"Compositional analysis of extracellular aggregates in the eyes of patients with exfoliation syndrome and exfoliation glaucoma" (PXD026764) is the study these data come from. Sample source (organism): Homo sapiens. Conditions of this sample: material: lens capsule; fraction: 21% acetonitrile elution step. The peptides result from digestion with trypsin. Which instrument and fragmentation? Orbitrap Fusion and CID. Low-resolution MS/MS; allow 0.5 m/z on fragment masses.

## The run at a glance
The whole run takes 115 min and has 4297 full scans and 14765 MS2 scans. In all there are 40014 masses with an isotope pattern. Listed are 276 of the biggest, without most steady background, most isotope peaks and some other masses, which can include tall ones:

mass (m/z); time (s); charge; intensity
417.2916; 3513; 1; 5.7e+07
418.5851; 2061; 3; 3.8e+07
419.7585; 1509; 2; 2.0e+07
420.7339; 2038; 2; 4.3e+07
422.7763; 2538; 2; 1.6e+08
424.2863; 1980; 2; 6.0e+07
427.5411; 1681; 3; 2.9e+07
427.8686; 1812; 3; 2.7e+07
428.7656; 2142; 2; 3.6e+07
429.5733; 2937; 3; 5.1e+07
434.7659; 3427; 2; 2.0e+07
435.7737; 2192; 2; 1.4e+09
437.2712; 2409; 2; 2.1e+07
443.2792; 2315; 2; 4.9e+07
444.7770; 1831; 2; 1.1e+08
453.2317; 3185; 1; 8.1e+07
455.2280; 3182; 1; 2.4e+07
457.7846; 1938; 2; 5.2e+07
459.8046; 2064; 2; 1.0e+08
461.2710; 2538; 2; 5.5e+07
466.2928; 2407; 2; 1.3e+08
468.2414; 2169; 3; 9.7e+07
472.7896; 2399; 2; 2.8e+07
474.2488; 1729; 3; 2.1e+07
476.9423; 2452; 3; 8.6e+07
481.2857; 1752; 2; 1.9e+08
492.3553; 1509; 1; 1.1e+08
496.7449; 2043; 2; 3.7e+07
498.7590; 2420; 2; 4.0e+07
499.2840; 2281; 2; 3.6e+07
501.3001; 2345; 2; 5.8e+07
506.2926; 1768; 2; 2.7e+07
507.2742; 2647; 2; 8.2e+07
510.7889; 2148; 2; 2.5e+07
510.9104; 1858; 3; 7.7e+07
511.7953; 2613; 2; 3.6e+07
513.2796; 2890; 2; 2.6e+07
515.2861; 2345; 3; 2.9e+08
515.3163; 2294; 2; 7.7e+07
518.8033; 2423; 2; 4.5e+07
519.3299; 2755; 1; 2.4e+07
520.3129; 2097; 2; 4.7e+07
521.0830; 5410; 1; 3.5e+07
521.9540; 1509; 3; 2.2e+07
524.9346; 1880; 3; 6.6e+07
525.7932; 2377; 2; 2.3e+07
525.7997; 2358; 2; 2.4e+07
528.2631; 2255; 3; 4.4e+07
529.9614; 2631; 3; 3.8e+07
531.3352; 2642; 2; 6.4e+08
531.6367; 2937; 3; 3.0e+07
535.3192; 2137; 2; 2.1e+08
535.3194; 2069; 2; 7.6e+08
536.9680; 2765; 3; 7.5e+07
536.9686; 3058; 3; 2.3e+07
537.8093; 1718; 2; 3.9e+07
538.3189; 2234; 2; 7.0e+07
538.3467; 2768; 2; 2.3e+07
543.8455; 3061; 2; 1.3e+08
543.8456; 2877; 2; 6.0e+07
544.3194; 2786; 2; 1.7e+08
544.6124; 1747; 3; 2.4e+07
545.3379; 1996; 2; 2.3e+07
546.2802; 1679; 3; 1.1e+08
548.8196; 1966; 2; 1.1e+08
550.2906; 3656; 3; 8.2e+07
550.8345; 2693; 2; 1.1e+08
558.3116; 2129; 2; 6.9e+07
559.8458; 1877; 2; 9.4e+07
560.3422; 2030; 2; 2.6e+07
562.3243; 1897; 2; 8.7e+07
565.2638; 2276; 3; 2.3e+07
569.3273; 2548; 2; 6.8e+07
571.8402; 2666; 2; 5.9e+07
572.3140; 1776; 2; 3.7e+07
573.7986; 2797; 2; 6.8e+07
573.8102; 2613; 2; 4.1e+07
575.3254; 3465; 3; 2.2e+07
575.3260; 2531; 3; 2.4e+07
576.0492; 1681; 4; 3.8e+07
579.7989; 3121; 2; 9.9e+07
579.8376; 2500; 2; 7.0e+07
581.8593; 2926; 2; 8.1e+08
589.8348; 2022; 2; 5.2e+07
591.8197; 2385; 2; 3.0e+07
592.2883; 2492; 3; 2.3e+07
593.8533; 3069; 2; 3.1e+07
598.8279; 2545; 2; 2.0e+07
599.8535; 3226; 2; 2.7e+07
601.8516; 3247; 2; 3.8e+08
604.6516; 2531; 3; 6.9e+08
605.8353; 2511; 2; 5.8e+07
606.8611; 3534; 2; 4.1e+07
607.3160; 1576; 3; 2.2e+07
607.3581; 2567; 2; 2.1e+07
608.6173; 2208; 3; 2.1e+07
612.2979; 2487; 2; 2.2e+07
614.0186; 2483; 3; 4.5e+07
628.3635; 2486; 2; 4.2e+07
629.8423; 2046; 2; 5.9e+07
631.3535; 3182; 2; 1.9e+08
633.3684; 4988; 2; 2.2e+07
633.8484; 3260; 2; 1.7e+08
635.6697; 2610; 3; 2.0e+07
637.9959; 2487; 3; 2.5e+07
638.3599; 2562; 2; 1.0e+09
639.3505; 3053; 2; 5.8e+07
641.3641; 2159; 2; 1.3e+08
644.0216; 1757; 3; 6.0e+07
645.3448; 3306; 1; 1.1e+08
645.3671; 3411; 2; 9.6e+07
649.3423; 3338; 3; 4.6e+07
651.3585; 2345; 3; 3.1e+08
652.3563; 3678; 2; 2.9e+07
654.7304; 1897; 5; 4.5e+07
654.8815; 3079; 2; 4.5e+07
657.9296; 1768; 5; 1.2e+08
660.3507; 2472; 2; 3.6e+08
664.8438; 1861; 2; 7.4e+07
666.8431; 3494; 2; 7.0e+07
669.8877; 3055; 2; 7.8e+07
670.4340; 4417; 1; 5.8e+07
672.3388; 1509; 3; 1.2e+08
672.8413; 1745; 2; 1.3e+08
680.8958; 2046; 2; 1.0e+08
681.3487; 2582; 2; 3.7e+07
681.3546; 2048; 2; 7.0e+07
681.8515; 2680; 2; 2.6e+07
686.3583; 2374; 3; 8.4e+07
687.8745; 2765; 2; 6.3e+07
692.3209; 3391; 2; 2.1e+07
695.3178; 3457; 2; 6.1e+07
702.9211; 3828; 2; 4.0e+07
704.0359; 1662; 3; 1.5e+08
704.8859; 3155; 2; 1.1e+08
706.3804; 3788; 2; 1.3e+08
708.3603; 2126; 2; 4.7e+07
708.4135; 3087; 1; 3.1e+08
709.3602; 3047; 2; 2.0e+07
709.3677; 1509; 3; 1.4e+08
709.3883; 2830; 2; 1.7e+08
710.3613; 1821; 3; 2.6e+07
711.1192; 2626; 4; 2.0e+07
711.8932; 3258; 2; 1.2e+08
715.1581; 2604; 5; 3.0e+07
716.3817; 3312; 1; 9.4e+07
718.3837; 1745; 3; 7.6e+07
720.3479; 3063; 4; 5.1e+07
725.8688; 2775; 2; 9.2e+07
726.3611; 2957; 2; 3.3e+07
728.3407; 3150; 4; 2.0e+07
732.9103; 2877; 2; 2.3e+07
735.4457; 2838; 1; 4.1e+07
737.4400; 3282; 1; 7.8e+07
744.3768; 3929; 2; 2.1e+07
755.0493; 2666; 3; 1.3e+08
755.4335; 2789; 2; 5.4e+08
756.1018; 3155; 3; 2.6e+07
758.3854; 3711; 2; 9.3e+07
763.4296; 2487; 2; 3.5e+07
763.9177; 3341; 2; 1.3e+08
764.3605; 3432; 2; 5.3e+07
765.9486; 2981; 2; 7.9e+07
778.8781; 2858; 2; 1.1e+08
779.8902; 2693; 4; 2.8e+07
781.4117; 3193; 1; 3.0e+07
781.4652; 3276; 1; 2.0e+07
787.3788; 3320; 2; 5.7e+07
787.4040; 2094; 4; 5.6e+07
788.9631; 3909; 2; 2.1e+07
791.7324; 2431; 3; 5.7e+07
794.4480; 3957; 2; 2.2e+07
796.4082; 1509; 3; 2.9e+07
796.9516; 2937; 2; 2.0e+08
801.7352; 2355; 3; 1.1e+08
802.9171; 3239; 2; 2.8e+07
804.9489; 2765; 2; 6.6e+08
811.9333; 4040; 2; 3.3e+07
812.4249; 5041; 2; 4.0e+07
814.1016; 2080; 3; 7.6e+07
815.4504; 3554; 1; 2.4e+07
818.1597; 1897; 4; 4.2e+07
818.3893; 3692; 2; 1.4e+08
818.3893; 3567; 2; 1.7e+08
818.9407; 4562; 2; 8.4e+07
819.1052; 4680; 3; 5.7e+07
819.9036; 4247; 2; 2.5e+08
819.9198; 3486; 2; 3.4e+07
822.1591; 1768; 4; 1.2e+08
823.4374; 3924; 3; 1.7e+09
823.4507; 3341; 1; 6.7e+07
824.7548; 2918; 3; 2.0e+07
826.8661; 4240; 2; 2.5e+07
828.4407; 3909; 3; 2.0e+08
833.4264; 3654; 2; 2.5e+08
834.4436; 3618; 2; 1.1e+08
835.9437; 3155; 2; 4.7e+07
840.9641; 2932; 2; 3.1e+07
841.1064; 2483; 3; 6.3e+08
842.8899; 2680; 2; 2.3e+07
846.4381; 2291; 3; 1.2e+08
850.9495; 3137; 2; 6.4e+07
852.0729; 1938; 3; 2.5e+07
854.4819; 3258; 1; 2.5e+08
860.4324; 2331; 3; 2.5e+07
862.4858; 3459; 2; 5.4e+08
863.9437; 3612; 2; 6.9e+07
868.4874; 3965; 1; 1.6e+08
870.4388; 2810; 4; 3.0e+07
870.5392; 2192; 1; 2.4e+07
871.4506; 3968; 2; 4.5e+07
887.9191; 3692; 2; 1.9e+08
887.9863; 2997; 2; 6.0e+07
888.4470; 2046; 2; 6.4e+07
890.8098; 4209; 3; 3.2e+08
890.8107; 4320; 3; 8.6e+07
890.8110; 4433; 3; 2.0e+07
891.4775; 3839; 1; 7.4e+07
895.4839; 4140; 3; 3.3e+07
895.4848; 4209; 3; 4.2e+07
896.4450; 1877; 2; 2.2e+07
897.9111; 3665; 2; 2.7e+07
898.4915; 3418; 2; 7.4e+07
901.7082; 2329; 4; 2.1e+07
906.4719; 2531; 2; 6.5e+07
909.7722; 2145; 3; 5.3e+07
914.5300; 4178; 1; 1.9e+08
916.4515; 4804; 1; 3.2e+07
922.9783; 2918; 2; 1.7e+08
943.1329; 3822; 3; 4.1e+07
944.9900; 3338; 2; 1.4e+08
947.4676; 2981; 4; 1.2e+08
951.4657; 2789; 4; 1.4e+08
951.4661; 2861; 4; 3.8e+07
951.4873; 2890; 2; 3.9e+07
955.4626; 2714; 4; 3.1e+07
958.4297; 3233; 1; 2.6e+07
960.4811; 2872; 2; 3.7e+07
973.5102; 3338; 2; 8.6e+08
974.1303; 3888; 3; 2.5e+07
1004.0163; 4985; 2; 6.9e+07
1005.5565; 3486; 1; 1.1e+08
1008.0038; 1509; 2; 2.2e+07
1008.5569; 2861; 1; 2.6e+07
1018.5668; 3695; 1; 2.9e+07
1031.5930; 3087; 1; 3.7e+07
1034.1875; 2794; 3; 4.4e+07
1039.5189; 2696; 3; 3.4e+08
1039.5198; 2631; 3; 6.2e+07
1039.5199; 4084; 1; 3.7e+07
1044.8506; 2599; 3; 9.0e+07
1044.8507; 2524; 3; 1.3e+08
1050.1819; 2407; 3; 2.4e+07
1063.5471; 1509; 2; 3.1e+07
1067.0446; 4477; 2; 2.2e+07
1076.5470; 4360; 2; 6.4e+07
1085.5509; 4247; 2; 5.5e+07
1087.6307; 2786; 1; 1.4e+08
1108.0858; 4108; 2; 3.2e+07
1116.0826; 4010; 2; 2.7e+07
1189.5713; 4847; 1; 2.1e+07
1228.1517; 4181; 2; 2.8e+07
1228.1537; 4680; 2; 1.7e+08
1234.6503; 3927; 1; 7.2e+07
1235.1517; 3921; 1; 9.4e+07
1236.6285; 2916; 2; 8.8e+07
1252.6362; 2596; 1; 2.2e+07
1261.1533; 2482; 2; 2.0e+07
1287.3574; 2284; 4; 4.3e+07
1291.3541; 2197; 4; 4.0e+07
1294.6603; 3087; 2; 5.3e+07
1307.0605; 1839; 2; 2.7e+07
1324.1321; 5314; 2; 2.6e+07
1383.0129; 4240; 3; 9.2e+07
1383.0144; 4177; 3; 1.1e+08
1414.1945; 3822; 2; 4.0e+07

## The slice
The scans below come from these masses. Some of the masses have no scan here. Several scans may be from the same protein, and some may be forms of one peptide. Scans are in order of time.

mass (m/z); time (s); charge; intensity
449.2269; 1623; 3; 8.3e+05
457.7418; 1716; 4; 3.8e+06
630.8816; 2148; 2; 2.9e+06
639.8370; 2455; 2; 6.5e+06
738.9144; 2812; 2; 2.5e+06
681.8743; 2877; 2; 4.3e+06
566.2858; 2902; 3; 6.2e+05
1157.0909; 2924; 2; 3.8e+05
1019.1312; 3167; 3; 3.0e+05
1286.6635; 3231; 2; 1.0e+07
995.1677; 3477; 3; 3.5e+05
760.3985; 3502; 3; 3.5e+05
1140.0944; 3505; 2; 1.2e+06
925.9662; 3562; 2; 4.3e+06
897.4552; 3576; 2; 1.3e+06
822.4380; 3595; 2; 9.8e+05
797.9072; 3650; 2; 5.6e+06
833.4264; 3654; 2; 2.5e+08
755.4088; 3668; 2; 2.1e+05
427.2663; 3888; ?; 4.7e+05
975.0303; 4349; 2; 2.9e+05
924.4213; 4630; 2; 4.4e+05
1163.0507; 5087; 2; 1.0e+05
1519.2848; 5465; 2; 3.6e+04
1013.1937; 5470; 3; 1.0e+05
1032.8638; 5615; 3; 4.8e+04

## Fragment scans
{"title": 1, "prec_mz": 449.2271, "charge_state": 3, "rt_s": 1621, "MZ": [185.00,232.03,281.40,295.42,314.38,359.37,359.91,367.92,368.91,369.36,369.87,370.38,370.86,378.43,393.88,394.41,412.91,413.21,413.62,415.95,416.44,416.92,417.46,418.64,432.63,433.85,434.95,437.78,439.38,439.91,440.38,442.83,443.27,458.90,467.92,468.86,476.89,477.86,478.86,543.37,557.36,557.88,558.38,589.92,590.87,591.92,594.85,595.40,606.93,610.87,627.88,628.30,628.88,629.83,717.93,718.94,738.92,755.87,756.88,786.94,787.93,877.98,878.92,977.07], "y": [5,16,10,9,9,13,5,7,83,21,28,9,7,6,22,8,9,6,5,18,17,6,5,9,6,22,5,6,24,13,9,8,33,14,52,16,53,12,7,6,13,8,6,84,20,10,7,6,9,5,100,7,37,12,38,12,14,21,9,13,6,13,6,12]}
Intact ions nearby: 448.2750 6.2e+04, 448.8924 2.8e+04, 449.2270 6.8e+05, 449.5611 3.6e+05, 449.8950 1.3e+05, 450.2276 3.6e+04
Candidate: [TMT6plex]-C[Carbamidomethyl]SLQC[Carbamidomethyl]VHGR [confident]
Protein: C-type lectin domain family 18 member A (CLEC18A, A5D8T8) (or a close relative)
Assigned peaks:
mz,ion
185.00,y(3)++
232.03,y(2)
314.38,y(5)++
359.37,b(4)++
368.91,y(3)
378.43,y(6)++
439.38,b(5)++
443.27,prec-H2O+++
458.90,b(2)-H2O
467.92,y(4)
468.86,y(4) 13C
476.89,b(2)
477.86,b(2) 13C
557.36,b(7)++
589.92,b(3)
590.87,b(3) 13C
627.88,y(5)
717.93,b(4)
718.94,b(4) 13C
755.87,y(6)
756.88,y(6) 13C
877.98,b(5)
878.92,b(5) 13C
977.07,b(6)

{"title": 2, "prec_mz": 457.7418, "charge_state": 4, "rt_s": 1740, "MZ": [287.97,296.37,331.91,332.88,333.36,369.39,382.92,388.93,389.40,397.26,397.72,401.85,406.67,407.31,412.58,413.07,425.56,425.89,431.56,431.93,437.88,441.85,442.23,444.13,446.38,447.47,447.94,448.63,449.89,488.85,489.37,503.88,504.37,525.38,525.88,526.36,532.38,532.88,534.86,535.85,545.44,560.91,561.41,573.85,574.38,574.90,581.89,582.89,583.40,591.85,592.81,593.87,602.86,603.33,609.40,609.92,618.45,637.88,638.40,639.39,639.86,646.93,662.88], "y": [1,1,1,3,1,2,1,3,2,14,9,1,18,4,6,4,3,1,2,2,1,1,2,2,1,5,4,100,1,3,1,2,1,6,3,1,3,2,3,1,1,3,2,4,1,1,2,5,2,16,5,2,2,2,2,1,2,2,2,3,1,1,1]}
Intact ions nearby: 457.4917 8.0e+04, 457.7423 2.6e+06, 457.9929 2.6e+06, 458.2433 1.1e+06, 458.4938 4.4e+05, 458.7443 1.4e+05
Candidate: [TMT6plex]-RAHGQDLGTAGSC[Carbamidomethyl]LR [probable]
Protein: Collagen alpha-1(IV) chain (COL4A1, P02462) (or a close relative)
Assigned peaks:
mz,ion
447.94,y(3)
534.86,y(4)
535.85,y(4) 13C
591.85,y(5)
592.81,y(5) 13C

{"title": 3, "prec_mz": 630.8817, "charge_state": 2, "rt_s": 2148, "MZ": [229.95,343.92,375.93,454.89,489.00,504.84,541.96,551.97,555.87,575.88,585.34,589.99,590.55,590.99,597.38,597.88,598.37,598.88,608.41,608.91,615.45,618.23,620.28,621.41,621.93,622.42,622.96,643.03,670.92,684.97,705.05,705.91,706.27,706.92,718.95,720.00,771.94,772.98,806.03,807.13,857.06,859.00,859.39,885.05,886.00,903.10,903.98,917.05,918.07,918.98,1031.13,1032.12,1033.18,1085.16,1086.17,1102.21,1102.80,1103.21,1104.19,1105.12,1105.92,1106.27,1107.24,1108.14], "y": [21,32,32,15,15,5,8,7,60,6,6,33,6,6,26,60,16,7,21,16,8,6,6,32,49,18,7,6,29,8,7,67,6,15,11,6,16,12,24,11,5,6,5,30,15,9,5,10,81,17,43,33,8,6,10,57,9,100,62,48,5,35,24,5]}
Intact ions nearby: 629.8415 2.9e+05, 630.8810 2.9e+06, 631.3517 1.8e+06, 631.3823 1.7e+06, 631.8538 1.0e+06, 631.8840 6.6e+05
Candidate: [TMT6plex]-PQSETLK[TMT6plex] [possible]
Assigned peaks:
mz,ion
375.93,y(1)
454.89,b(2)
489.00,y(2)
541.96,b(3)
589.99,y(3)
621.93,prec-H2O++
643.03,a(4)
670.92,b(4)
718.95,y(4)
720.00,y(4) 13C
771.94,b(5)
806.03,y(5)
807.13,y(5) 13C
857.06,a(6)
885.05,b(6)
886.00,b(6) 13C

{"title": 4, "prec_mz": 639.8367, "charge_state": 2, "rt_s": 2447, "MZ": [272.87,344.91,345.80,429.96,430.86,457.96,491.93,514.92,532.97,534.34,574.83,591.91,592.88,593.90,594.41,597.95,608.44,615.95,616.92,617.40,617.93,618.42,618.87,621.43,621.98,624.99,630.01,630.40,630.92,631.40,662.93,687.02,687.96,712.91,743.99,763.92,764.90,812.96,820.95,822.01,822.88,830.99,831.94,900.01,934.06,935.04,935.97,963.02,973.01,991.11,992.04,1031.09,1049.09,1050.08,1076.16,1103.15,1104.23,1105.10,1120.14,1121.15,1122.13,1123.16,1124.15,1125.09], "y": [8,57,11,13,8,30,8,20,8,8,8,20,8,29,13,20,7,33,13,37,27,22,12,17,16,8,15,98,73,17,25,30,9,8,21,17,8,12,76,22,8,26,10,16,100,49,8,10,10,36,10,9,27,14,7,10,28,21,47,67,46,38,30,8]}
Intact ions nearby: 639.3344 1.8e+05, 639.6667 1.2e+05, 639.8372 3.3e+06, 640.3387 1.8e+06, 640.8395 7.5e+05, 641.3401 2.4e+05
Candidate: [TMT6plex]-DLGTAGSC[Carbamidomethyl]LR [confident]
Protein: Collagen alpha-1(IV) chain (COL4A1, P02462) (or a close relative)
Assigned peaks:
mz,ion
344.91,b(1)
429.96,a(2) or y(3)-H2O
457.96,b(2)
514.92,b(3)
574.83,y(5)-NH3
591.91,y(5)
592.88,y(5) 13C
597.95,b(4)-H2O
615.95,b(4)
616.92,b(4) 13C
630.40,prec-H2O++
662.93,y(6)
687.02,b(5)
687.96,b(5) 13C
743.99,b(6)
763.92,y(7)
764.90,y(7) 13C
812.96,b(7)-H2O
820.95,y(8)
822.01,y(8) 13C
830.99,b(7)
831.94,b(7) 13C
934.06,y(9)
935.04,y(9) 13C
973.01,b(8)-H2O
991.11,b(8)
992.04,b(8) 13C
1076.16,a(9)
1104.23,b(9)
1105.10,b(9) 13C

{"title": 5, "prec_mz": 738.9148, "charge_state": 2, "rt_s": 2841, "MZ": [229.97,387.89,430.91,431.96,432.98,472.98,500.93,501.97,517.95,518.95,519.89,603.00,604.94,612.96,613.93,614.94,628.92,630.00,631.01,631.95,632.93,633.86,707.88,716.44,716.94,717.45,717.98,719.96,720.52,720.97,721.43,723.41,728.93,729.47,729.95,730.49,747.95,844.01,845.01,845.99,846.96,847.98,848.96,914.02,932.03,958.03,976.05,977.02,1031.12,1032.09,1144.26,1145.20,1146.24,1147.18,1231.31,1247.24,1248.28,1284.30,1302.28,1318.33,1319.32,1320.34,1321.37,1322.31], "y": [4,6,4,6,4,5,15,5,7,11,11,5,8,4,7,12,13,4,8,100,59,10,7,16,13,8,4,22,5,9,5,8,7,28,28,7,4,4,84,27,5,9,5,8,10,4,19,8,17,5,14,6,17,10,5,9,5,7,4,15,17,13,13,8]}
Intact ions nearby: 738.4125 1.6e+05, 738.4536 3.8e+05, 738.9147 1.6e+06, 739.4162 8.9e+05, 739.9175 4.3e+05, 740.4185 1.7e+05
Candidate: [TMT6plex]-TGIQTDSVLSAR [confident]
Protein: Extracellular matrix organizing protein FRAS1 (FRAS1, Q86XX4)
Assigned peaks:
mz,ion
387.89,b(2)
472.98,a(3)
500.93,b(3)
501.97,b(3) 13C
613.93,y(6)-H2O
614.94,y(6)-NH3
628.92,b(4)
630.00,b(4) 13C
631.95,y(6)
728.93,y(7)-H2O
729.47,prec-H2O++
845.01,b(6)
845.99,b(6) 13C
847.98,y(8)
848.96,y(8) 13C
914.02,b(7)-H2O
932.03,b(7)
958.03,y(9)-H2O
976.05,y(9)
977.02,y(9) 13C
1031.12,b(8)
1032.09,b(8) 13C
1144.26,b(9)
1145.20,b(9) 13C
1146.24,y(11)
1147.18,y(11) 13C
1231.31,b(10)
1284.30,b(11)-H2O
1302.28,b(11)

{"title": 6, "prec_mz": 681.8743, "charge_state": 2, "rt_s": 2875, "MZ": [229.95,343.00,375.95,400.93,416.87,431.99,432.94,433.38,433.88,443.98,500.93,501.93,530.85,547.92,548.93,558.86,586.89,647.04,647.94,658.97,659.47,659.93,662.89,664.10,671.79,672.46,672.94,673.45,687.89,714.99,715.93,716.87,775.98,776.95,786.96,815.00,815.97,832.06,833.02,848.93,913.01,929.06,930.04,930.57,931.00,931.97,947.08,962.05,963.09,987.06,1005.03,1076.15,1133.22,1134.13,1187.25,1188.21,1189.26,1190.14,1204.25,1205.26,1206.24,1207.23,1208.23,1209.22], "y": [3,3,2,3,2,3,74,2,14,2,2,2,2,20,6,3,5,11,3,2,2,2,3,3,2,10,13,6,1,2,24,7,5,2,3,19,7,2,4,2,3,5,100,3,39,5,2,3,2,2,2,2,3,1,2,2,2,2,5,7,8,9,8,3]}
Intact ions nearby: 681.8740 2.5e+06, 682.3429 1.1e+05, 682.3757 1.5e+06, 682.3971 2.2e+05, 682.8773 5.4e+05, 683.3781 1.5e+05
Candidate: [TMT6plex]-GNWEVN[Deamidated]GK[TMT6plex] [probable]
Protein: C-type lectin domain family 18 member A (CLEC18A, A5D8T8) (or a close relative)
Assigned peaks:
mz,ion
375.95,y(1)
400.93,b(2)
432.94,y(2)
547.92,y(3)
548.93,y(3) 13C
558.86,a(3)
586.89,b(3)
647.04,y(4)
647.94,y(4) 13C
672.46,prec-H2O++
715.93,b(4)
716.87,b(4) 13C
775.98,y(5)
776.95,y(5) 13C
815.00,b(5)
815.97,b(5) 13C
913.01,b(6)-NH3
930.04,b(6)
962.05,y(6)
963.09,y(6) 13C
987.06,b(7)

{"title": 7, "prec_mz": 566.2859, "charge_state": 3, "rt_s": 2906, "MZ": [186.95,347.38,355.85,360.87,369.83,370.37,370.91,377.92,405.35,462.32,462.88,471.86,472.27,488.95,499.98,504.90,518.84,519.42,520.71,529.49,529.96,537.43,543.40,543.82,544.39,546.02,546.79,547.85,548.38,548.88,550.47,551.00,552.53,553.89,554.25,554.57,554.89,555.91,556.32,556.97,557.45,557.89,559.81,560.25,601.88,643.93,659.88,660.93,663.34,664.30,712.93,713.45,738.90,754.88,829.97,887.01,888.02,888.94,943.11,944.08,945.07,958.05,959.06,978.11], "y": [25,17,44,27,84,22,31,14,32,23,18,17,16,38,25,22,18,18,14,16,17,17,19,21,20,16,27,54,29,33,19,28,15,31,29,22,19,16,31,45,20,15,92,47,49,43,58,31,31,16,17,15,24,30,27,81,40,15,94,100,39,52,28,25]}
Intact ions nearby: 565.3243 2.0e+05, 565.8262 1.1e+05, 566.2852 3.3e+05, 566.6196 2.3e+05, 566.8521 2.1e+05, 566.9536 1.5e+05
Candidate: [TMT6plex]-AWDHAGGLC[Carbamidomethyl]EVPR [confident]
Protein: C-type lectin domain family 18 member A (CLEC18A, A5D8T8) (or a close relative)
Assigned peaks:
mz,ion
369.83,b(4)++
405.35,b(5)++
462.32,b(7)++
499.98,y(4)
519.42,b(8)++
547.85,y(10)++
560.25,prec-H2O+++
601.88,b(3)
659.88,y(5)
660.93,y(5) 13C
663.34,b(10)++
712.93,b(11)++
738.90,b(4)
829.97,y(7)
887.01,y(8)
888.02,y(8) 13C
958.05,y(9)
959.06,y(9) 13C

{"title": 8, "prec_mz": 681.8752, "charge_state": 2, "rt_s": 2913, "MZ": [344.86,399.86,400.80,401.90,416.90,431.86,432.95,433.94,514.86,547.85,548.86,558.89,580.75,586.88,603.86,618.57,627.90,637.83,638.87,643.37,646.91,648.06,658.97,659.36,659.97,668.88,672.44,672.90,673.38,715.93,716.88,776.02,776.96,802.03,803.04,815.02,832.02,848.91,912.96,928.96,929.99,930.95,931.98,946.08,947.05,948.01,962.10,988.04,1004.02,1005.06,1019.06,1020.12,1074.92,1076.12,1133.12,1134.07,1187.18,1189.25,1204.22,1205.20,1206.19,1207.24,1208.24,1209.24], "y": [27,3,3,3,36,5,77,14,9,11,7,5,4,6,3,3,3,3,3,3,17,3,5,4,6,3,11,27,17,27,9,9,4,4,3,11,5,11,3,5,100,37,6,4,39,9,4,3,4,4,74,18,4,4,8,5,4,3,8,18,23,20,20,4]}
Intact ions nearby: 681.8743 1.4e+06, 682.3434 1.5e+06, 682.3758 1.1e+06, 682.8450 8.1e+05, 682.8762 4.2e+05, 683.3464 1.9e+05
The same precursor as scan 6. Shared peaks include that scan's b(4), b(5), b(6), y(2), y(3), y(4), y(5) and y(6).
Candidate: [TMT6plex]-GNWEVN[Deamidated]GK[TMT6plex] [probable]
Protein: C-type lectin domain family 18 member A (CLEC18A, A5D8T8) (or a close relative)
Assigned peaks:
mz,ion
432.95,y(2)
433.94,y(2) 13C
547.85,y(3)
558.89,a(3)
586.88,b(3)
646.91,y(4)
648.06,y(4) 13C
672.44,prec-H2O++
673.38,prec-NH3++
715.93,b(4)
716.88,b(4) 13C
776.02,y(5)
776.96,y(5) 13C
815.02,b(5)
912.96,b(6)-NH3
929.99,b(6)
930.95,b(6) 13C
962.10,y(6)

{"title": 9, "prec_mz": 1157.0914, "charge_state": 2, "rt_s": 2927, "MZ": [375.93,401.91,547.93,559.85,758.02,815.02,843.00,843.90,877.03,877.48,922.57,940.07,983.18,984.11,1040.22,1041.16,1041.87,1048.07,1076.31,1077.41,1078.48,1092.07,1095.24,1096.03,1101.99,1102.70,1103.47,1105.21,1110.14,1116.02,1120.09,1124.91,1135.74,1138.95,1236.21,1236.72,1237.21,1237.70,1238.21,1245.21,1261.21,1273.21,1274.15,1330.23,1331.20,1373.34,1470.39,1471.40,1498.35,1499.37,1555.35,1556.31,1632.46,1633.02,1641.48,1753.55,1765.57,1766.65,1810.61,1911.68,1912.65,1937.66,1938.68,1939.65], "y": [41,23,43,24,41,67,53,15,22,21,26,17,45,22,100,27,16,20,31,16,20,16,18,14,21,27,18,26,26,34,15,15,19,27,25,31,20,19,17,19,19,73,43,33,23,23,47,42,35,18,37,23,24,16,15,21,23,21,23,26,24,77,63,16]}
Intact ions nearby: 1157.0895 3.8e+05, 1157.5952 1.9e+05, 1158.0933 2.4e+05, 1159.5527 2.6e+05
Candidate: [TMT6plex]-GDTGP[Oxidation]P[Oxidation]GPP[Oxidation]GYGPAGPIGDK[TMT6plex] [likely]
Protein: Collagen alpha-1(IV) chain (COL4A1, P02462), if the peptide is right
Assigned peaks:
mz,ion
375.93,y(1)
401.91,b(2)
547.93,y(3)
559.85,b(4)
758.02,y(5)
815.02,y(6) or a(7)
843.00,b(7)
843.90,b(7) 13C
877.03,y(16)++
940.07,b(8)
983.18,y(8)
984.11,y(8) 13C
1040.22,y(9)
1041.16,y(9) 13C
1092.07,b(10)-H2O
1110.14,b(10)
1245.21,a(11)
1273.21,b(11)
1274.15,b(11) 13C
1330.23,b(12)
1331.20,b(12) 13C
1373.34,y(12)
1470.39,y(13)
1471.40,y(13) 13C
1498.35,b(14)
1499.37,b(14) 13C
1555.35,b(15)
1556.31,b(15) 13C
1753.55,y(16)
1765.57,b(17)
1766.65,b(17) 13C
1810.61,y(17)
1911.68,y(18)
1912.65,y(18) 13C
1937.66,b(19)
1938.68,b(19) 13C

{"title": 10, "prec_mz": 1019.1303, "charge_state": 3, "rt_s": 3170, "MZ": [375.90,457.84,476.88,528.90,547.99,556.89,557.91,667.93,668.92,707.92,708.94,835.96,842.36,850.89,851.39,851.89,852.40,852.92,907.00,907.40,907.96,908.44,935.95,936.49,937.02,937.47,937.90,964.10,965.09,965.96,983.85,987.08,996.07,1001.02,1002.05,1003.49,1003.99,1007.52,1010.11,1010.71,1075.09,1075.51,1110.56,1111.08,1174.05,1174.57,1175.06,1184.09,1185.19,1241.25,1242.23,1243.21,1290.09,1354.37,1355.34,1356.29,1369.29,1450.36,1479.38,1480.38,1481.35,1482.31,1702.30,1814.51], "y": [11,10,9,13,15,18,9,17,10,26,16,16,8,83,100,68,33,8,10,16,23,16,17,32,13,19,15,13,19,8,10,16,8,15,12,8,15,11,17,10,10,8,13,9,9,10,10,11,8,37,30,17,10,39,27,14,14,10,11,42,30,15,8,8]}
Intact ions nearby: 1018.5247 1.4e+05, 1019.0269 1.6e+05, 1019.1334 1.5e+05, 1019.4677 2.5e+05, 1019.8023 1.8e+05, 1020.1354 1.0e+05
Candidate: [TMT6plex]-FREEEC[Carbamidomethyl]SC[Carbamidomethyl]VC[Carbamidomethyl]DIGYGGAQC[Carbamidomethyl]ATK[TMT6plex] [probable]
Protein: C-type lectin domain family 18 member A (CLEC18A, A5D8T8) (or a close relative)
Assigned peaks:
mz,ion
375.90,y(1)
476.88,y(2)
547.99,y(3)
707.92,y(4)
708.94,y(4) 13C
835.96,y(5)
851.39,b(11)++
907.00,y(6)
907.96,b(12)++
936.49,b(13)++
964.10,y(7)
1075.09,b(16)++
1110.56,b(17)++
1174.57,b(18)++
1241.25,y(10)
1242.23,y(10) 13C
1290.09,b(20)++
1354.37,y(11)
1355.34,y(11) 13C
1814.51,b(12)

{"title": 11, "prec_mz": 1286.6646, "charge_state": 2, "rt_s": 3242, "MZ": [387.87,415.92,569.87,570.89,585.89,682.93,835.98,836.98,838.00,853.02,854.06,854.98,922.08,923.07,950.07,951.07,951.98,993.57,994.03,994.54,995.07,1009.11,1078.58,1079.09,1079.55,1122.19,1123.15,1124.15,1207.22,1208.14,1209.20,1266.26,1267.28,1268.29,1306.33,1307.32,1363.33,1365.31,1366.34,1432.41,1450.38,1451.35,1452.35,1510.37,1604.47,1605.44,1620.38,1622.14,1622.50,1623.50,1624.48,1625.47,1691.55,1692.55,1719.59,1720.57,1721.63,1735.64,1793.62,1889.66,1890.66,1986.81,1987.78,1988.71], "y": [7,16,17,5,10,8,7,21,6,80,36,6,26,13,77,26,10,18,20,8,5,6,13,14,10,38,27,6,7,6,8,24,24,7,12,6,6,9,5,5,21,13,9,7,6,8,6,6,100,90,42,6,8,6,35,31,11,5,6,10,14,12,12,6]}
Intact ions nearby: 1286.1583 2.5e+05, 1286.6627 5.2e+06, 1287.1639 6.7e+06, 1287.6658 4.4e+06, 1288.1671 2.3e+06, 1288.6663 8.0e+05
Candidate: [TMT6plex]-GEP[Oxidation]GPPGLP[Oxidation]GSVGSP[Oxidation]GVP[Oxidation]GIGPP[Oxidation]GAR [possible] or [TMT6plex]-GEPGPP[Oxidation]GLP[Oxidation]GSVGSP[Oxidation]GVPGIGP[Oxidation]P[Oxidation]GAR [unlikely] or [TMT6plex]-GEP[Oxidation]GPPGLP[Oxidation]GSVGSP[Oxidation]GVP[Oxidation]GIGP[Oxidation]PGAR [unlikely]
Protein: Collagen alpha-1(IV) chain (COL4A1, P02462), if the peptide is right
Assigned peaks for the first candidate:
mz,ion
387.87,a(2)
415.92,y(4) or b(2)
569.87,y(6)
570.89,y(6) 13C
585.89,b(4)
835.98,y(9)-NH3
836.98,b(7)
838.00,b(7) 13C
853.02,y(9)
854.06,y(9) 13C
922.08,a(8)
950.07,b(8)
951.07,b(8) 13C
994.03,y(22)++
1009.11,y(11)
1078.58,y(24)++
1122.19,y(12)
1123.15,y(12) 13C
1207.22,b(11)
1208.14,b(11) 13C
1209.20,y(13)
1266.26,y(14)
1306.33,b(12)
1307.32,b(12) 13C
1363.33,b(13)
1365.31,y(15)
1366.34,y(15) 13C
1432.41,b(14)-H2O
1450.38,b(14)
1451.35,b(14) 13C
1452.35,y(16)
1604.47,y(18)-H2O
1605.44,y(18)-NH3
1620.38,b(16)
1622.50,y(18)
1623.50,y(18) 13C
1691.55,a(17)
1719.59,b(17)
1720.57,b(17) 13C
1735.64,y(19)
1889.66,y(21)
1890.66,y(21) 13C
1986.81,y(22)
1987.78,y(22) 13C

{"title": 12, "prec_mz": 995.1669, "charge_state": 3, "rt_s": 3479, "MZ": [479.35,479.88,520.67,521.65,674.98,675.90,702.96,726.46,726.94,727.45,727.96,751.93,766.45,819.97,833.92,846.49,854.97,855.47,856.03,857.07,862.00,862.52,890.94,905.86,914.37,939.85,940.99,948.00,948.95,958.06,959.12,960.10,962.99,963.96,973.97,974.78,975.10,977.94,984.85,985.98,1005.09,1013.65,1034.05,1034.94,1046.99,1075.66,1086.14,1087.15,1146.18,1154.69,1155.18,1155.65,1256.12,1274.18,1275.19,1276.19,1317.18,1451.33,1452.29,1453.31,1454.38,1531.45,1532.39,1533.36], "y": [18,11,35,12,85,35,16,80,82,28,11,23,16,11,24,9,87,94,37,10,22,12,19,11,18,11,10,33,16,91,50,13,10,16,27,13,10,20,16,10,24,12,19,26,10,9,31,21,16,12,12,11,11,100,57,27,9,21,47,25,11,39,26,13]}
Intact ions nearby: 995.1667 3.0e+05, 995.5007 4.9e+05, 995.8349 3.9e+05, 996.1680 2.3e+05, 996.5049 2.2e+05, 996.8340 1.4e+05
Candidate: [TMT6plex]-GEMGVMGTPGQP[Oxidation]GSP[Oxidation]GPVGAP[Oxidation]GLP[Oxidation]GEK[TMT6plex] [unlikely]
Protein: Collagen alpha-1(IV) chain (COL4A1, P02462), if the peptide is right
Assigned peaks:
mz,ion
479.35,y(7)++
674.98,y(4)
675.90,y(4) 13C
702.96,b(5)
726.94,y(13)++
766.45,b(14)++
833.92,b(6)
855.47,y(16)++
890.94,b(7)
948.00,y(18)++
958.06,y(7)
959.12,y(7) 13C
973.97,b(8)-H2O
974.78,b(8)-H2O 13C
977.94,b(19)++
1046.99,y(20)++
1075.66,y(21)++
1086.14,y(9)
1087.15,y(9) 13C
1146.18,b(10)
1154.69,b(23)++
1256.12,b(11)-H2O
1274.18,b(11)
1275.19,b(11) 13C
1452.29,y(13)
1453.31,y(13) 13C
1531.45,b(14)
1532.39,b(14) 13C

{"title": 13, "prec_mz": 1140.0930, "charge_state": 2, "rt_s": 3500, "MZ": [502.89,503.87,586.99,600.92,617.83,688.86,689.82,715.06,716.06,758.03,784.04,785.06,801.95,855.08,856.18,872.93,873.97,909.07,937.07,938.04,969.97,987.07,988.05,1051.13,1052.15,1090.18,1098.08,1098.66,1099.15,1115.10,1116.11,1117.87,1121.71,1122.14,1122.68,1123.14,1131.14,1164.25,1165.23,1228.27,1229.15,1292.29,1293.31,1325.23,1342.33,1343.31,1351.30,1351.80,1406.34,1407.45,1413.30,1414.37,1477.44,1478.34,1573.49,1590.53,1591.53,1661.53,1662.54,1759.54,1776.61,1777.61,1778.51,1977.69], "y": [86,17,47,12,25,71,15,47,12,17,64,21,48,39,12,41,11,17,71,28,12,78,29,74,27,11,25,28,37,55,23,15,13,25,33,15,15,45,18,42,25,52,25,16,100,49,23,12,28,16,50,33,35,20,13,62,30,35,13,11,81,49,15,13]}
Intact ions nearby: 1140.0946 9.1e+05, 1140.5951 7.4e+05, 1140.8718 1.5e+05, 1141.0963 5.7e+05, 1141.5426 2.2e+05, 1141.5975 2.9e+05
Candidate: [TMT6plex]-K[TMT6plex]QC[Trioxidation]ANLQNAIADAEQR [probable]
Protein: Keratin, type II cytoskeletal 5 (KRT5, P13647) (or a close relative), a common contaminant
Assigned peaks:
mz,ion
502.89,y(4)
503.87,y(4) 13C
586.99,b(1)
600.92,y(5)-NH3
617.83,y(5)
688.86,y(6)
689.82,y(6) 13C
715.06,b(2)
716.06,b(2) 13C
784.04,y(7)-H2O
785.06,y(7)-H2O 13C
801.95,y(7)
909.07,a(4)
937.07,b(4)
938.04,b(4) 13C
969.97,y(9)-NH3
987.07,y(9)
988.05,y(9) 13C
1051.13,b(5)
1052.15,b(5) 13C
1098.08,y(10)-NH3
1115.10,y(10)
1116.11,y(10) 13C
1164.25,b(6)
1165.23,b(6) 13C
1228.27,y(11)
1229.15,y(11) 13C
1292.29,b(7)
1293.31,b(7) 13C
1325.23,y(12)-NH3
1342.33,y(12)
1343.31,y(12) 13C
1406.34,b(8)
1407.45,b(8) 13C
1413.30,y(13)
1414.37,y(13) 13C
1477.44,b(9)
1478.34,b(9) 13C
1573.49,b(10)-NH3
1590.53,b(10)
1591.53,b(10) 13C
1661.53,b(11)
1662.54,b(11) 13C
1759.54,b(12)-NH3
1776.61,b(12)
1777.61,b(12) 13C

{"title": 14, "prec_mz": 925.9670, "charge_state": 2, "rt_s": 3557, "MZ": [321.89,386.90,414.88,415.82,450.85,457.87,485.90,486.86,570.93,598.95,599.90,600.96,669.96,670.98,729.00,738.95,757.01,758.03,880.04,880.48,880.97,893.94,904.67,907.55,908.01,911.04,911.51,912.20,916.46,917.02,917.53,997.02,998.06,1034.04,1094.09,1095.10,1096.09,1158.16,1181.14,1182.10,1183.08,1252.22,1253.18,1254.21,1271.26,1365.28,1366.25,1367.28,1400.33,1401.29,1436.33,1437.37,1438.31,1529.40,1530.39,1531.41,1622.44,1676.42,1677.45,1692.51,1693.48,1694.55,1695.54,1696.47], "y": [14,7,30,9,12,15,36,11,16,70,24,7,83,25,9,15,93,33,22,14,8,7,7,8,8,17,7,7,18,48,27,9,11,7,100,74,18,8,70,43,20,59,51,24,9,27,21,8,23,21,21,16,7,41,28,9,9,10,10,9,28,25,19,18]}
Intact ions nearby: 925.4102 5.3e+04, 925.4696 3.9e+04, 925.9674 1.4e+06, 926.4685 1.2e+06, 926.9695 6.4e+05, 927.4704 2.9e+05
Candidate: [TMT6plex]-GQALASPGSC[Carbamidomethyl]LEEFR [confident]
Protein: Collagen alpha-1(IV) chain (COL4A1, P02462) (or a close relative)
Assigned peaks:
mz,ion
321.89,y(2)
386.90,a(2)
414.88,b(2)
415.82,b(2) 13C
450.85,y(3)
457.87,a(3)
485.90,b(3)
486.86,b(3) 13C
570.93,a(4)
598.95,b(4)
599.90,b(4) 13C
669.96,b(5)
670.98,b(5) 13C
729.00,a(6)
738.95,b(6)-H2O
757.01,b(6)
758.03,b(6) 13C
911.04,b(8)
917.02,prec-H2O++
997.02,y(8)
998.06,b(9)
1094.09,y(9)
1095.10,y(9) 13C
1158.16,b(10)
1181.14,y(10)
1182.10,y(10) 13C
1252.22,y(11)
1253.18,y(11) 13C
1271.26,b(11)
1365.28,y(12)
1366.25,y(12) 13C
1400.33,b(12)
1401.29,b(12) 13C
1436.33,y(13)
1437.37,y(13) 13C
1529.40,b(13)
1530.39,b(13) 13C
1676.42,b(14)
1677.45,b(14) 13C

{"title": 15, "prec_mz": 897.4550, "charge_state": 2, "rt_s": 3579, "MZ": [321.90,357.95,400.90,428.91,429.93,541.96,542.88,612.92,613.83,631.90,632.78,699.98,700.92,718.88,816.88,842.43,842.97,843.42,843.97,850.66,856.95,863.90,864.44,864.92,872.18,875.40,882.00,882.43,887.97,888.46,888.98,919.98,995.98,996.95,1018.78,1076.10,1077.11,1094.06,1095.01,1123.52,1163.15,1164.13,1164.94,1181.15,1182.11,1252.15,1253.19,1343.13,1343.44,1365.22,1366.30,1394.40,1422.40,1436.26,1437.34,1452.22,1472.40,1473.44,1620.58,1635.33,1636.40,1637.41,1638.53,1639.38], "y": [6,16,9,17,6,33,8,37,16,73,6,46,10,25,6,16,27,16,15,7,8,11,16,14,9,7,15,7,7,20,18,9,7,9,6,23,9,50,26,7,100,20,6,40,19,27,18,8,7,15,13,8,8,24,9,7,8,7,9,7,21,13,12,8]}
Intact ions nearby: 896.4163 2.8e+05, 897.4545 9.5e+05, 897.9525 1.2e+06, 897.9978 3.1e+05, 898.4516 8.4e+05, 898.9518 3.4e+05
Compared with scan 14, this peptide measures about 57.02 Da lighter. Shared peaks include scan 14's y(2), y(8), y(9), y(10), y(11), y(12) and y(13). Shifted by that mass: that scan's b(2) to 357.95 (b(1) here), b(3) to 428.91 (b(2) here), b(4) to 541.96 (b(3) here), b(5) to 612.92 (b(4) here), b(6) to 699.98 (b(5) here).
Candidate: [TMT6plex]-QALASPGSC[Carbamidomethyl]LEEFR [confident]
Protein: Collagen alpha-1(IV) chain (COL4A1, P02462) (or a close relative)
Assigned peaks:
mz,ion
321.90,y(2)
357.95,b(1)
400.90,a(2)
428.91,b(2)
429.93,b(2) 13C
541.96,b(3)
542.88,b(3) 13C
612.92,b(4)
613.83,b(4) 13C
699.98,b(5)
700.92,b(5) 13C
718.88,y(13)++
887.97,prec-H2O++
996.95,y(8)
1076.10,y(9)-H2O
1077.11,y(9)-H2O 13C
1094.06,y(9)
1095.01,y(9) 13C
1181.15,y(10)
1182.11,y(10) 13C
1252.15,y(11)
1253.19,y(11) 13C
1343.44,b(11)
1365.22,y(12)
1366.30,y(12) 13C
1436.26,y(13)
1437.34,y(13) 13C
1472.40,b(12)
1473.44,b(12) 13C

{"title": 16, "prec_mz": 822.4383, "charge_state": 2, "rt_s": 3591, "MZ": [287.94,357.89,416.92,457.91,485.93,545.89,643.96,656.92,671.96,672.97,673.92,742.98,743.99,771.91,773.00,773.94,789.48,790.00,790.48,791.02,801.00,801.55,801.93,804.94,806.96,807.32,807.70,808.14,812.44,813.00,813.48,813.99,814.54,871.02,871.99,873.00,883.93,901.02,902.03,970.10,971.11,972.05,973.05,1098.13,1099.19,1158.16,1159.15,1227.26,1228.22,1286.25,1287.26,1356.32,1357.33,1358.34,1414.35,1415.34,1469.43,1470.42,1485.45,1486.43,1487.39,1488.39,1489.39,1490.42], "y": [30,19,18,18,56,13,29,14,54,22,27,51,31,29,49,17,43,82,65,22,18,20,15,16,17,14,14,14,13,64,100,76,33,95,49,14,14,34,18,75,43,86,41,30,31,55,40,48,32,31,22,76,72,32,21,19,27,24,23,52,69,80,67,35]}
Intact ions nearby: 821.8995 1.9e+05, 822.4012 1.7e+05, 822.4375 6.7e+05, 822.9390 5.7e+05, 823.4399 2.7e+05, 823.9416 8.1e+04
Candidate: [TMT6plex]-GAQWAQVQEELR [confident]
Protein: Four-jointed box protein 1 (FJX1, Q86VR8)
Assigned peaks:
mz,ion
287.94,y(2)
357.89,b(2)
416.92,y(3)
457.91,a(3)
485.93,b(3)
545.89,y(4)
643.96,a(4)
656.92,y(5)-NH3
671.96,b(4)
672.97,b(4) 13C
673.92,y(5)
742.98,b(5)
743.99,b(5) 13C
773.00,y(6)
773.94,y(6) 13C
813.00,prec-H2O++
871.02,b(6)
871.99,b(6) 13C
901.02,y(7)
902.03,y(7) 13C
970.10,b(7)
971.11,b(7) 13C
972.05,y(8)
973.05,y(8) 13C
1098.13,b(8)
1158.16,y(9)
1159.15,y(9) 13C
1227.26,b(9)
1228.22,b(9) 13C
1286.25,y(10)
1287.26,y(10) 13C
1356.32,b(10)
1357.33,y(11)
1358.34,y(11) 13C
1469.43,b(11)
1470.42,b(11) 13C

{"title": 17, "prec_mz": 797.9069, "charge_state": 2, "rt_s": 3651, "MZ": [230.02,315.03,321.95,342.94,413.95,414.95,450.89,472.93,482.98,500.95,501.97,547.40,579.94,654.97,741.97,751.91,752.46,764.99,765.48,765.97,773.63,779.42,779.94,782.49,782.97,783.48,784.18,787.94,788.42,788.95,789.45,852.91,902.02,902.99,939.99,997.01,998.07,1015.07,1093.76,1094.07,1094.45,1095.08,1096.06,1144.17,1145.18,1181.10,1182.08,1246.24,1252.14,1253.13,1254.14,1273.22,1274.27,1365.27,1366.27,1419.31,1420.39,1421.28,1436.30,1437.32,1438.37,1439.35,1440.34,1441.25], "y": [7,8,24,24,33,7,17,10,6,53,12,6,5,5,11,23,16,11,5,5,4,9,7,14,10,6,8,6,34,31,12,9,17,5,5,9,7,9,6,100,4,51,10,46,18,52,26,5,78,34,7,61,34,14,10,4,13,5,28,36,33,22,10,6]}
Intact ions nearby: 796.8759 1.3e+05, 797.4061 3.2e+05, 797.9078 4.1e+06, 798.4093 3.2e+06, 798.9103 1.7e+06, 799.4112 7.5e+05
Compared with scan 15, the neutral mass is about 199.10 Da lighter. Shared peaks include scan 15's y(2), y(8), y(9), y(10) and y(11). Shifted by that mass: scan 15's b(3) to 342.94 (b(1) here), b(4) to 413.95 (b(2) here), b(5) to 500.95 (b(3) here), b(11) to 1144.17 (b(9) here), b(12) to 1273.22 (b(10) here).
Candidate: [TMT6plex]-LASPGSC[Carbamidomethyl]LEEFR [confident]
Protein: Collagen alpha-1(IV) chain (COL4A1, P02462) (or a close relative)
Assigned peaks:
mz,ion
315.03,a(1)
321.95,y(2)
342.94,b(1)
413.95,b(2)
414.95,b(2) 13C
450.89,y(3)
472.93,a(3)
482.98,b(3)-H2O
500.95,b(3)
501.97,b(3) 13C
547.40,y(9)++
654.97,b(5)
741.97,b(6)
788.42,prec-H2O++
852.91,y(6)
902.02,b(7)
902.99,b(7) 13C
939.99,y(7)
997.01,y(8)
998.07,y(8) 13C
1015.07,b(8)
1094.07,y(9)
1144.17,b(9)
1145.18,b(9) 13C
1181.10,y(10)
1182.08,y(10) 13C
1252.14,y(11)
1253.13,y(11) 13C
1273.22,b(10)
1274.27,b(10) 13C
1420.39,b(11)
1421.28,b(11) 13C

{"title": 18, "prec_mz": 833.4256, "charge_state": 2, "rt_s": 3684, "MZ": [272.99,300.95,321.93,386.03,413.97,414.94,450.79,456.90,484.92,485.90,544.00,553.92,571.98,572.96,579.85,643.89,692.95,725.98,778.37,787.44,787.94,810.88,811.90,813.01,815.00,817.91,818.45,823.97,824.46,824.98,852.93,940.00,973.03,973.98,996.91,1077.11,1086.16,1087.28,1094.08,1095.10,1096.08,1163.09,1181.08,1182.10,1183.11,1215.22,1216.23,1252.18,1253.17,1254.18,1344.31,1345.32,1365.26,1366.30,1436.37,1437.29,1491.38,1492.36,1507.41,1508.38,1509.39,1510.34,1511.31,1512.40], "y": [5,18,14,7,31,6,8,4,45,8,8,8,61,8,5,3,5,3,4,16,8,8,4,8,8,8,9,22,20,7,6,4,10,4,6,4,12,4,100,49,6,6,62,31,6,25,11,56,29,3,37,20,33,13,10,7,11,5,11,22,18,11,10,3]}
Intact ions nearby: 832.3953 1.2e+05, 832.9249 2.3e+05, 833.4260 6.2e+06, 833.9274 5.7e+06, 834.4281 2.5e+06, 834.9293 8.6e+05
Against scan 17, the neutral mass is about 71.04 Da heavier. Shared peaks include that scan's y(2), y(3), y(6), y(7), y(9), y(10) and y(11). Moved by the same mass: that scan's b(1) to 413.97 (b(2) here), b(2) to 484.92 (b(3) here), b(3) to 571.98 (b(4) here), b(5) to 725.98 (b(6) here), b(6) to 813.01 (b(7) here).
Candidate: [TMT6plex]-ALASPGSC[Carbamidomethyl]LEEFR [confident]
Protein: Collagen alpha-1(IV) chain (COL4A1, P02462) (or a close relative)
Assigned peaks:
mz,ion
272.99,a(1)
300.95,b(1)
321.93,y(2)
386.03,a(2)
413.97,b(2)
414.94,b(2) 13C
450.79,y(3)
456.90,a(3)
484.92,b(3)
485.90,b(3) 13C
544.00,a(4)
553.92,b(4)-H2O
571.98,b(4)
572.96,b(4) 13C
579.85,y(4)
692.95,y(5)
725.98,b(6)
813.01,b(7)
823.97,prec-H2O++
852.93,y(6)
940.00,y(7)
973.03,b(8)
973.98,b(8) 13C
1077.11,y(9)-NH3
1086.16,b(9)
1087.28,b(9) 13C
1094.08,y(9)
1095.10,y(9) 13C
1163.09,y(10)-H2O
1181.08,y(10)
1182.10,y(10) 13C
1215.22,b(10)
1216.23,b(10) 13C
1252.18,y(11)
1253.17,y(11) 13C
1344.31,b(11)
1345.32,b(11) 13C
1365.26,y(12)
1366.30,y(12) 13C
1491.38,b(12)
1492.36,b(12) 13C

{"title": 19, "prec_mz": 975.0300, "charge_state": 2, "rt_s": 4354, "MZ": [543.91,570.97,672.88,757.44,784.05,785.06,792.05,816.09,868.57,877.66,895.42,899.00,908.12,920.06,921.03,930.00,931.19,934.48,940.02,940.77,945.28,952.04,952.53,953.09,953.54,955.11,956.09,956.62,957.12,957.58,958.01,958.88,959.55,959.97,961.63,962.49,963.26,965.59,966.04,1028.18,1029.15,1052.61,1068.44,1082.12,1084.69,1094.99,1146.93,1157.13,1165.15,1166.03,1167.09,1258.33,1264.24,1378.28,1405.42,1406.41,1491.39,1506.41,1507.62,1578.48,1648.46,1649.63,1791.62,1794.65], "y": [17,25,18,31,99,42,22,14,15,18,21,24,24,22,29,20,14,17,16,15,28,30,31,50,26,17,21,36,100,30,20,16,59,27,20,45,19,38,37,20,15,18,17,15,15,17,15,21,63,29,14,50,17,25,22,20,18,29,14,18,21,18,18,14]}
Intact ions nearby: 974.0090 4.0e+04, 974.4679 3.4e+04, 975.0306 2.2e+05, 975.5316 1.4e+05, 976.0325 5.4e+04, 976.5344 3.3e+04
Candidate: [TMT6plex]-AAATFTQ[Deamidated]EDVNLGLIR [probable]
Protein: Extracellular matrix organizing protein FRAS1 (FRAS1, Q86XX4)
Assigned peaks:
mz,ion
543.91,b(4)
570.97,y(5)
784.05,y(7)
785.06,y(7) 13C
792.05,b(6)
921.03,b(7)
965.59,prec-H2O++
1028.18,y(9)
1029.15,y(9) 13C
1157.13,y(10)
1165.15,b(9)
1166.03,b(9) 13C
1258.33,y(11)
1264.24,b(10)
1378.28,b(11)
1405.42,y(12)
1406.41,y(12) 13C
1491.39,b(12)
1506.41,y(13)
1648.46,y(15)
1649.63,y(15) 13C

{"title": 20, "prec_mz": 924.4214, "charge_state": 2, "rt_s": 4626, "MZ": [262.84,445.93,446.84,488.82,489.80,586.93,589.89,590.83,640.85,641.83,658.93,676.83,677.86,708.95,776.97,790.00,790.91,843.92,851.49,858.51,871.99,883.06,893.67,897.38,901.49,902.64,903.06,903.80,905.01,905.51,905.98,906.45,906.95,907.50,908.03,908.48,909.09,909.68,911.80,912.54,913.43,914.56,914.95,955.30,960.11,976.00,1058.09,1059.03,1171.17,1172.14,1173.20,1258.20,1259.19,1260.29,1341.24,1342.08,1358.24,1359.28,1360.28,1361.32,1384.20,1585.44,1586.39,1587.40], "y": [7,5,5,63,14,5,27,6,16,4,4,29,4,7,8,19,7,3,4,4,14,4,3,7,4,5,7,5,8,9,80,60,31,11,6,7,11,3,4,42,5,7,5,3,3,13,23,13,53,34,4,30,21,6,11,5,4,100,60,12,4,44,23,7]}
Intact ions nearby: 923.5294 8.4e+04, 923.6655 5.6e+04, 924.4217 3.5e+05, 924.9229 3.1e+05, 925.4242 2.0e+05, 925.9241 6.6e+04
Candidate: [TMT6plex]-NDYSYWLSTPEPM[Oxidation] [likely] or [TMT6plex]-NDYSYWLSTPEP[Oxidation]M [unlikely]
Protein: Collagen alpha-1(IV) chain (COL4A1, P02462) (or a close relative)
Assigned peaks for the first candidate:
mz,ion
262.84,y(2)
488.82,y(4)
489.80,y(4) 13C
589.89,y(5)
590.83,y(5) 13C
658.93,y(6)-H2O
676.83,y(6)
677.86,y(6) 13C
708.95,b(4)
790.00,y(7)
790.91,y(7) 13C
871.99,b(5)
976.00,y(8)
1058.09,b(6)
1059.03,b(6) 13C
1171.17,b(7)
1172.14,b(7) 13C
1258.20,b(8)
1259.19,b(8) 13C
1341.24,b(9)-H2O
1342.08,b(9)-H2O 13C
1359.28,b(9)
1360.28,b(9) 13C
1585.44,b(11)
1586.39,b(11) 13C

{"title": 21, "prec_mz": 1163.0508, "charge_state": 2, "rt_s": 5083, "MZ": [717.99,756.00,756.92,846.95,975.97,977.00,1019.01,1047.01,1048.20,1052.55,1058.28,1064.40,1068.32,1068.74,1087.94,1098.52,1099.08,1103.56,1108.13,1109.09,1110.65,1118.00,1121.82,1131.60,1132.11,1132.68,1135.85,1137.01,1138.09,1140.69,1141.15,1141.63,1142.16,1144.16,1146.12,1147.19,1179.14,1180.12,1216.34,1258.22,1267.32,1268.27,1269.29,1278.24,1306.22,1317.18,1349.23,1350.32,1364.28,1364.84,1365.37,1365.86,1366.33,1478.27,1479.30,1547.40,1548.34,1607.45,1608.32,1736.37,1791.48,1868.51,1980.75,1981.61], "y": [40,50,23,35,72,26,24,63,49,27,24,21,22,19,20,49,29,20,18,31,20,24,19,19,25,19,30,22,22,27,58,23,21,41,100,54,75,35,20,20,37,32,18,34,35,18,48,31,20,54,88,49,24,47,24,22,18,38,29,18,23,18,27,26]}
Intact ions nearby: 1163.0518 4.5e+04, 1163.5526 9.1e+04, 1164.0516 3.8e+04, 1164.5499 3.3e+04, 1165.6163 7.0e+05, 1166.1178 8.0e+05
Candidate: [TMT6plex]-DLMEEEAVC[Carbamidomethyl]LQMLEETR [confident]
Protein: Sodium/myo-inositol cotransporter (SLC5A3, P53794)
Assigned peaks:
mz,ion
717.99,b(4)
846.95,b(5)
975.97,b(6)
977.00,b(6) 13C
1047.01,b(7)
1048.20,b(7) 13C
1146.12,b(8)
1147.19,b(8) 13C
1179.14,y(9)
1180.12,y(9) 13C
1278.24,y(10)
1306.22,b(9)
1349.23,y(11)
1350.32,y(11) 13C
1478.27,y(12)
1479.30,y(12) 13C
1547.40,b(11)
1548.34,b(11) 13C
1607.45,y(13)
1608.32,y(13) 13C
1736.37,y(14)
1791.48,b(13)

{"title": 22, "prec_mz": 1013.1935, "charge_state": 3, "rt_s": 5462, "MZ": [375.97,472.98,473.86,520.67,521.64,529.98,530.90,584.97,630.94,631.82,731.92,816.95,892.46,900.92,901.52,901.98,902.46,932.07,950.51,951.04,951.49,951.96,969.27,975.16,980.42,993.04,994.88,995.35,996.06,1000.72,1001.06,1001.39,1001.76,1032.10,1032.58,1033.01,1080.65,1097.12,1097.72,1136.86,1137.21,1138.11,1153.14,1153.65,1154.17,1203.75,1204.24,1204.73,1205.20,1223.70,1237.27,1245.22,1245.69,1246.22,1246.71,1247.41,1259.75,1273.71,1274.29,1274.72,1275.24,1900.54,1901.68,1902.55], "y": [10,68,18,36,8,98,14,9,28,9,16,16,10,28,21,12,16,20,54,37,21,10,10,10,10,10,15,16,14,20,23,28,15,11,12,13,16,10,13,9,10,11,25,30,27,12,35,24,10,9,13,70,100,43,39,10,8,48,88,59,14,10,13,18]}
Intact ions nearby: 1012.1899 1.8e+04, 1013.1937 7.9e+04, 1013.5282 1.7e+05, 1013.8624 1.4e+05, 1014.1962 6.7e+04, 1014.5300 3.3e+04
Candidate: [TMT6plex]-ELLTMDPDTEDAQLVYEITTGPK[TMT6plex] [probable]
Protein: Extracellular matrix organizing protein FRAS1 (FRAS1, Q86XX4)
Assigned peaks:
mz,ion
375.97,y(1)
472.98,y(2)
473.86,y(2) 13C
529.98,y(3)
530.90,y(3) 13C
584.97,b(3)
630.94,y(4)
631.82,y(4) 13C
901.52,b(14)++
932.07,b(6)
950.51,b(15)++
1032.58,b(16)++
1097.12,b(17)++
1137.21,y(8)
1153.65,b(18)++
1204.24,b(19)++
1245.22,b(9)
1273.71,b(21)-H2O++
1900.54,b(15)
1901.68,b(15) 13C

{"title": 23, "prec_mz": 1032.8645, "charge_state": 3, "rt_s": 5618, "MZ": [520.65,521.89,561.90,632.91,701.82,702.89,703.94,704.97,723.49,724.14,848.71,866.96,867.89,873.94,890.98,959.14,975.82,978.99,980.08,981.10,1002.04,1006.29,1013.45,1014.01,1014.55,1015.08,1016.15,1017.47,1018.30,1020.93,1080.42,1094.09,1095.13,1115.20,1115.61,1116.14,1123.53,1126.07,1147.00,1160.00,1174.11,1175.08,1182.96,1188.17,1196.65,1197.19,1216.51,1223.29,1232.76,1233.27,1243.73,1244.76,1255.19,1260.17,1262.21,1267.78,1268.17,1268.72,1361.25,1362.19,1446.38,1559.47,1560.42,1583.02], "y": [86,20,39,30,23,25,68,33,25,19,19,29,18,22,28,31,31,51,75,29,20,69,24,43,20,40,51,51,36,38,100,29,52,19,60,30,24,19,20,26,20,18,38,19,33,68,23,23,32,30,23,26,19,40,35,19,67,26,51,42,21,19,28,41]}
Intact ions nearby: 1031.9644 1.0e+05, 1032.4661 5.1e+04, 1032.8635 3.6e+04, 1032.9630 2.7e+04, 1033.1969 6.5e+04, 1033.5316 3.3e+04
Candidate: [TMT6plex]-DDVSSFVDPALALQDAQDLYAAGEK[TMT6plex] [confident]
Protein: Annexin A8-like protein 1 (ANXA8L1, Q5VT79)
Assigned peaks:
mz,ion
561.90,y(3)
632.91,y(4)
703.94,y(5)
704.97,y(5) 13C
723.49,b(12)++
980.08,y(7)
981.10,y(7) 13C
1002.04,y(17)++
1094.09,b(8)
1095.13,y(8)
1115.61,b(19)++
1182.96,y(20)++
1197.19,b(20)++
1223.29,y(9)
1232.76,b(21)++
1262.21,b(10)
1268.17,b(22)++
1361.25,b(24)++
1446.38,b(12)
1559.47,b(13)

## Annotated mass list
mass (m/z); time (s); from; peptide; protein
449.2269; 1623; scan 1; [TMT6plex]-C[Carbamidomethyl]SLQC[Carbamidomethyl]VHGR; CLEC18A (or a close relative)
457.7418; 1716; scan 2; [TMT6plex]-RAHGQDLGTAGSC[Carbamidomethyl]LR; COL4A1 (or a close relative)
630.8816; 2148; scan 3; [TMT6plex]-PQSETLK[TMT6plex] (uncertain); -
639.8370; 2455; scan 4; [TMT6plex]-DLGTAGSC[Carbamidomethyl]LR; COL4A1 (or a close relative)
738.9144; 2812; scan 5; [TMT6plex]-TGIQTDSVLSAR; FRAS1
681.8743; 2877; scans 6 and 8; [TMT6plex]-GNWEVN[Deamidated]GK[TMT6plex]; CLEC18A (or a close relative)
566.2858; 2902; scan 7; [TMT6plex]-AWDHAGGLC[Carbamidomethyl]EVPR; CLEC18A (or a close relative)
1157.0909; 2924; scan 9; [TMT6plex]-GDTGP[Oxidation]P[Oxidation]GPP[Oxidation]GYGPAGPIGDK[TMT6plex] (uncertain); COL4A1, if the peptide is right
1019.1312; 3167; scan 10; [TMT6plex]-FREEEC[Carbamidomethyl]SC[Carbamidomethyl]VC[Carbamidomethyl]DIGYGGAQC[Carbamidomethyl]ATK[TMT6plex]; CLEC18A (or a close relative)
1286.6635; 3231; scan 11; [TMT6plex]-GEP[Oxidation]GPPGLP[Oxidation]GSVGSP[Oxidation]GVP[Oxidation]GIGPP[Oxidation]GAR (uncertain); COL4A1, if the peptide is right
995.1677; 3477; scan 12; [TMT6plex]-GEMGVMGTPGQP[Oxidation]GSP[Oxidation]GPVGAP[Oxidation]GLP[Oxidation]GEK[TMT6plex] (only a guess); COL4A1, if the peptide is right
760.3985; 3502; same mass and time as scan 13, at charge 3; [TMT6plex]-K[TMT6plex]QC[Trioxidation]ANLQNAIADAEQR; KRT5 (or a close relative), a contaminant
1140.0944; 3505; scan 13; [TMT6plex]-K[TMT6plex]QC[Trioxidation]ANLQNAIADAEQR; KRT5 (or a close relative), a contaminant
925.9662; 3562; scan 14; [TMT6plex]-GQALASPGSC[Carbamidomethyl]LEEFR; COL4A1 (or a close relative)
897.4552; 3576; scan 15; [TMT6plex]-QALASPGSC[Carbamidomethyl]LEEFR; COL4A1 (or a close relative)
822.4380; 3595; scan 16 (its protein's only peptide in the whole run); [TMT6plex]-GAQWAQVQEELR; FJX1 (rests on one peptide)
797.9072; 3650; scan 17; [TMT6plex]-LASPGSC[Carbamidomethyl]LEEFR; COL4A1 (or a close relative)
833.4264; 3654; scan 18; [TMT6plex]-ALASPGSC[Carbamidomethyl]LEEFR; COL4A1 (or a close relative)
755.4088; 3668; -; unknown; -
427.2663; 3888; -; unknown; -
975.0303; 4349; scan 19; [TMT6plex]-AAATFTQ[Deamidated]EDVNLGLIR; FRAS1
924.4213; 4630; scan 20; [TMT6plex]-NDYSYWLSTPEPM[Oxidation] (site uncertain); COL4A1 (or a close relative)
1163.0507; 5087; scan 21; [TMT6plex]-DLMEEEAVC[Carbamidomethyl]LQMLEETR; SLC5A3
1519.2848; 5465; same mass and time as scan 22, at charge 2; [TMT6plex]-ELLTMDPDTEDAQLVYEITTGPK[TMT6plex]; FRAS1
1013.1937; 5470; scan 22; [TMT6plex]-ELLTMDPDTEDAQLVYEITTGPK[TMT6plex]; FRAS1
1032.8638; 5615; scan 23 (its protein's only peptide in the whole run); [TMT6plex]-DDVSSFVDPALALQDAQDLYAAGEK[TMT6plex]; ANXA8L1 (rests on one peptide)

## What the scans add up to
- Scans 1, 6, 7, 8 and 10: 4 peptides of C-type lectin domain family 18 member A (CLEC18A, A5D8T8). These scans cover residues 186-193, 217-229 and 264-294 of its 446 residues. Each could also come from a close relative.
- Scans 2, 4, 14, 15, 17, 18 and 20: 7 peptides of Collagen alpha-1(IV) chain (COL4A1, P02462). These scans cover residues 1481-1495, 1517-1529 and 1595-1609 of its 1669 residues. Each could also come from a close relative. Scans 9, 11 and 12 may belong here too.
- Scans 5, 19 and 22: 3 peptides of Extracellular matrix organizing protein FRAS1 (FRAS1, Q86XX4). These scans cover residues 2466-2488, 2501-2516 and 3509-3520 of its 4008 residues.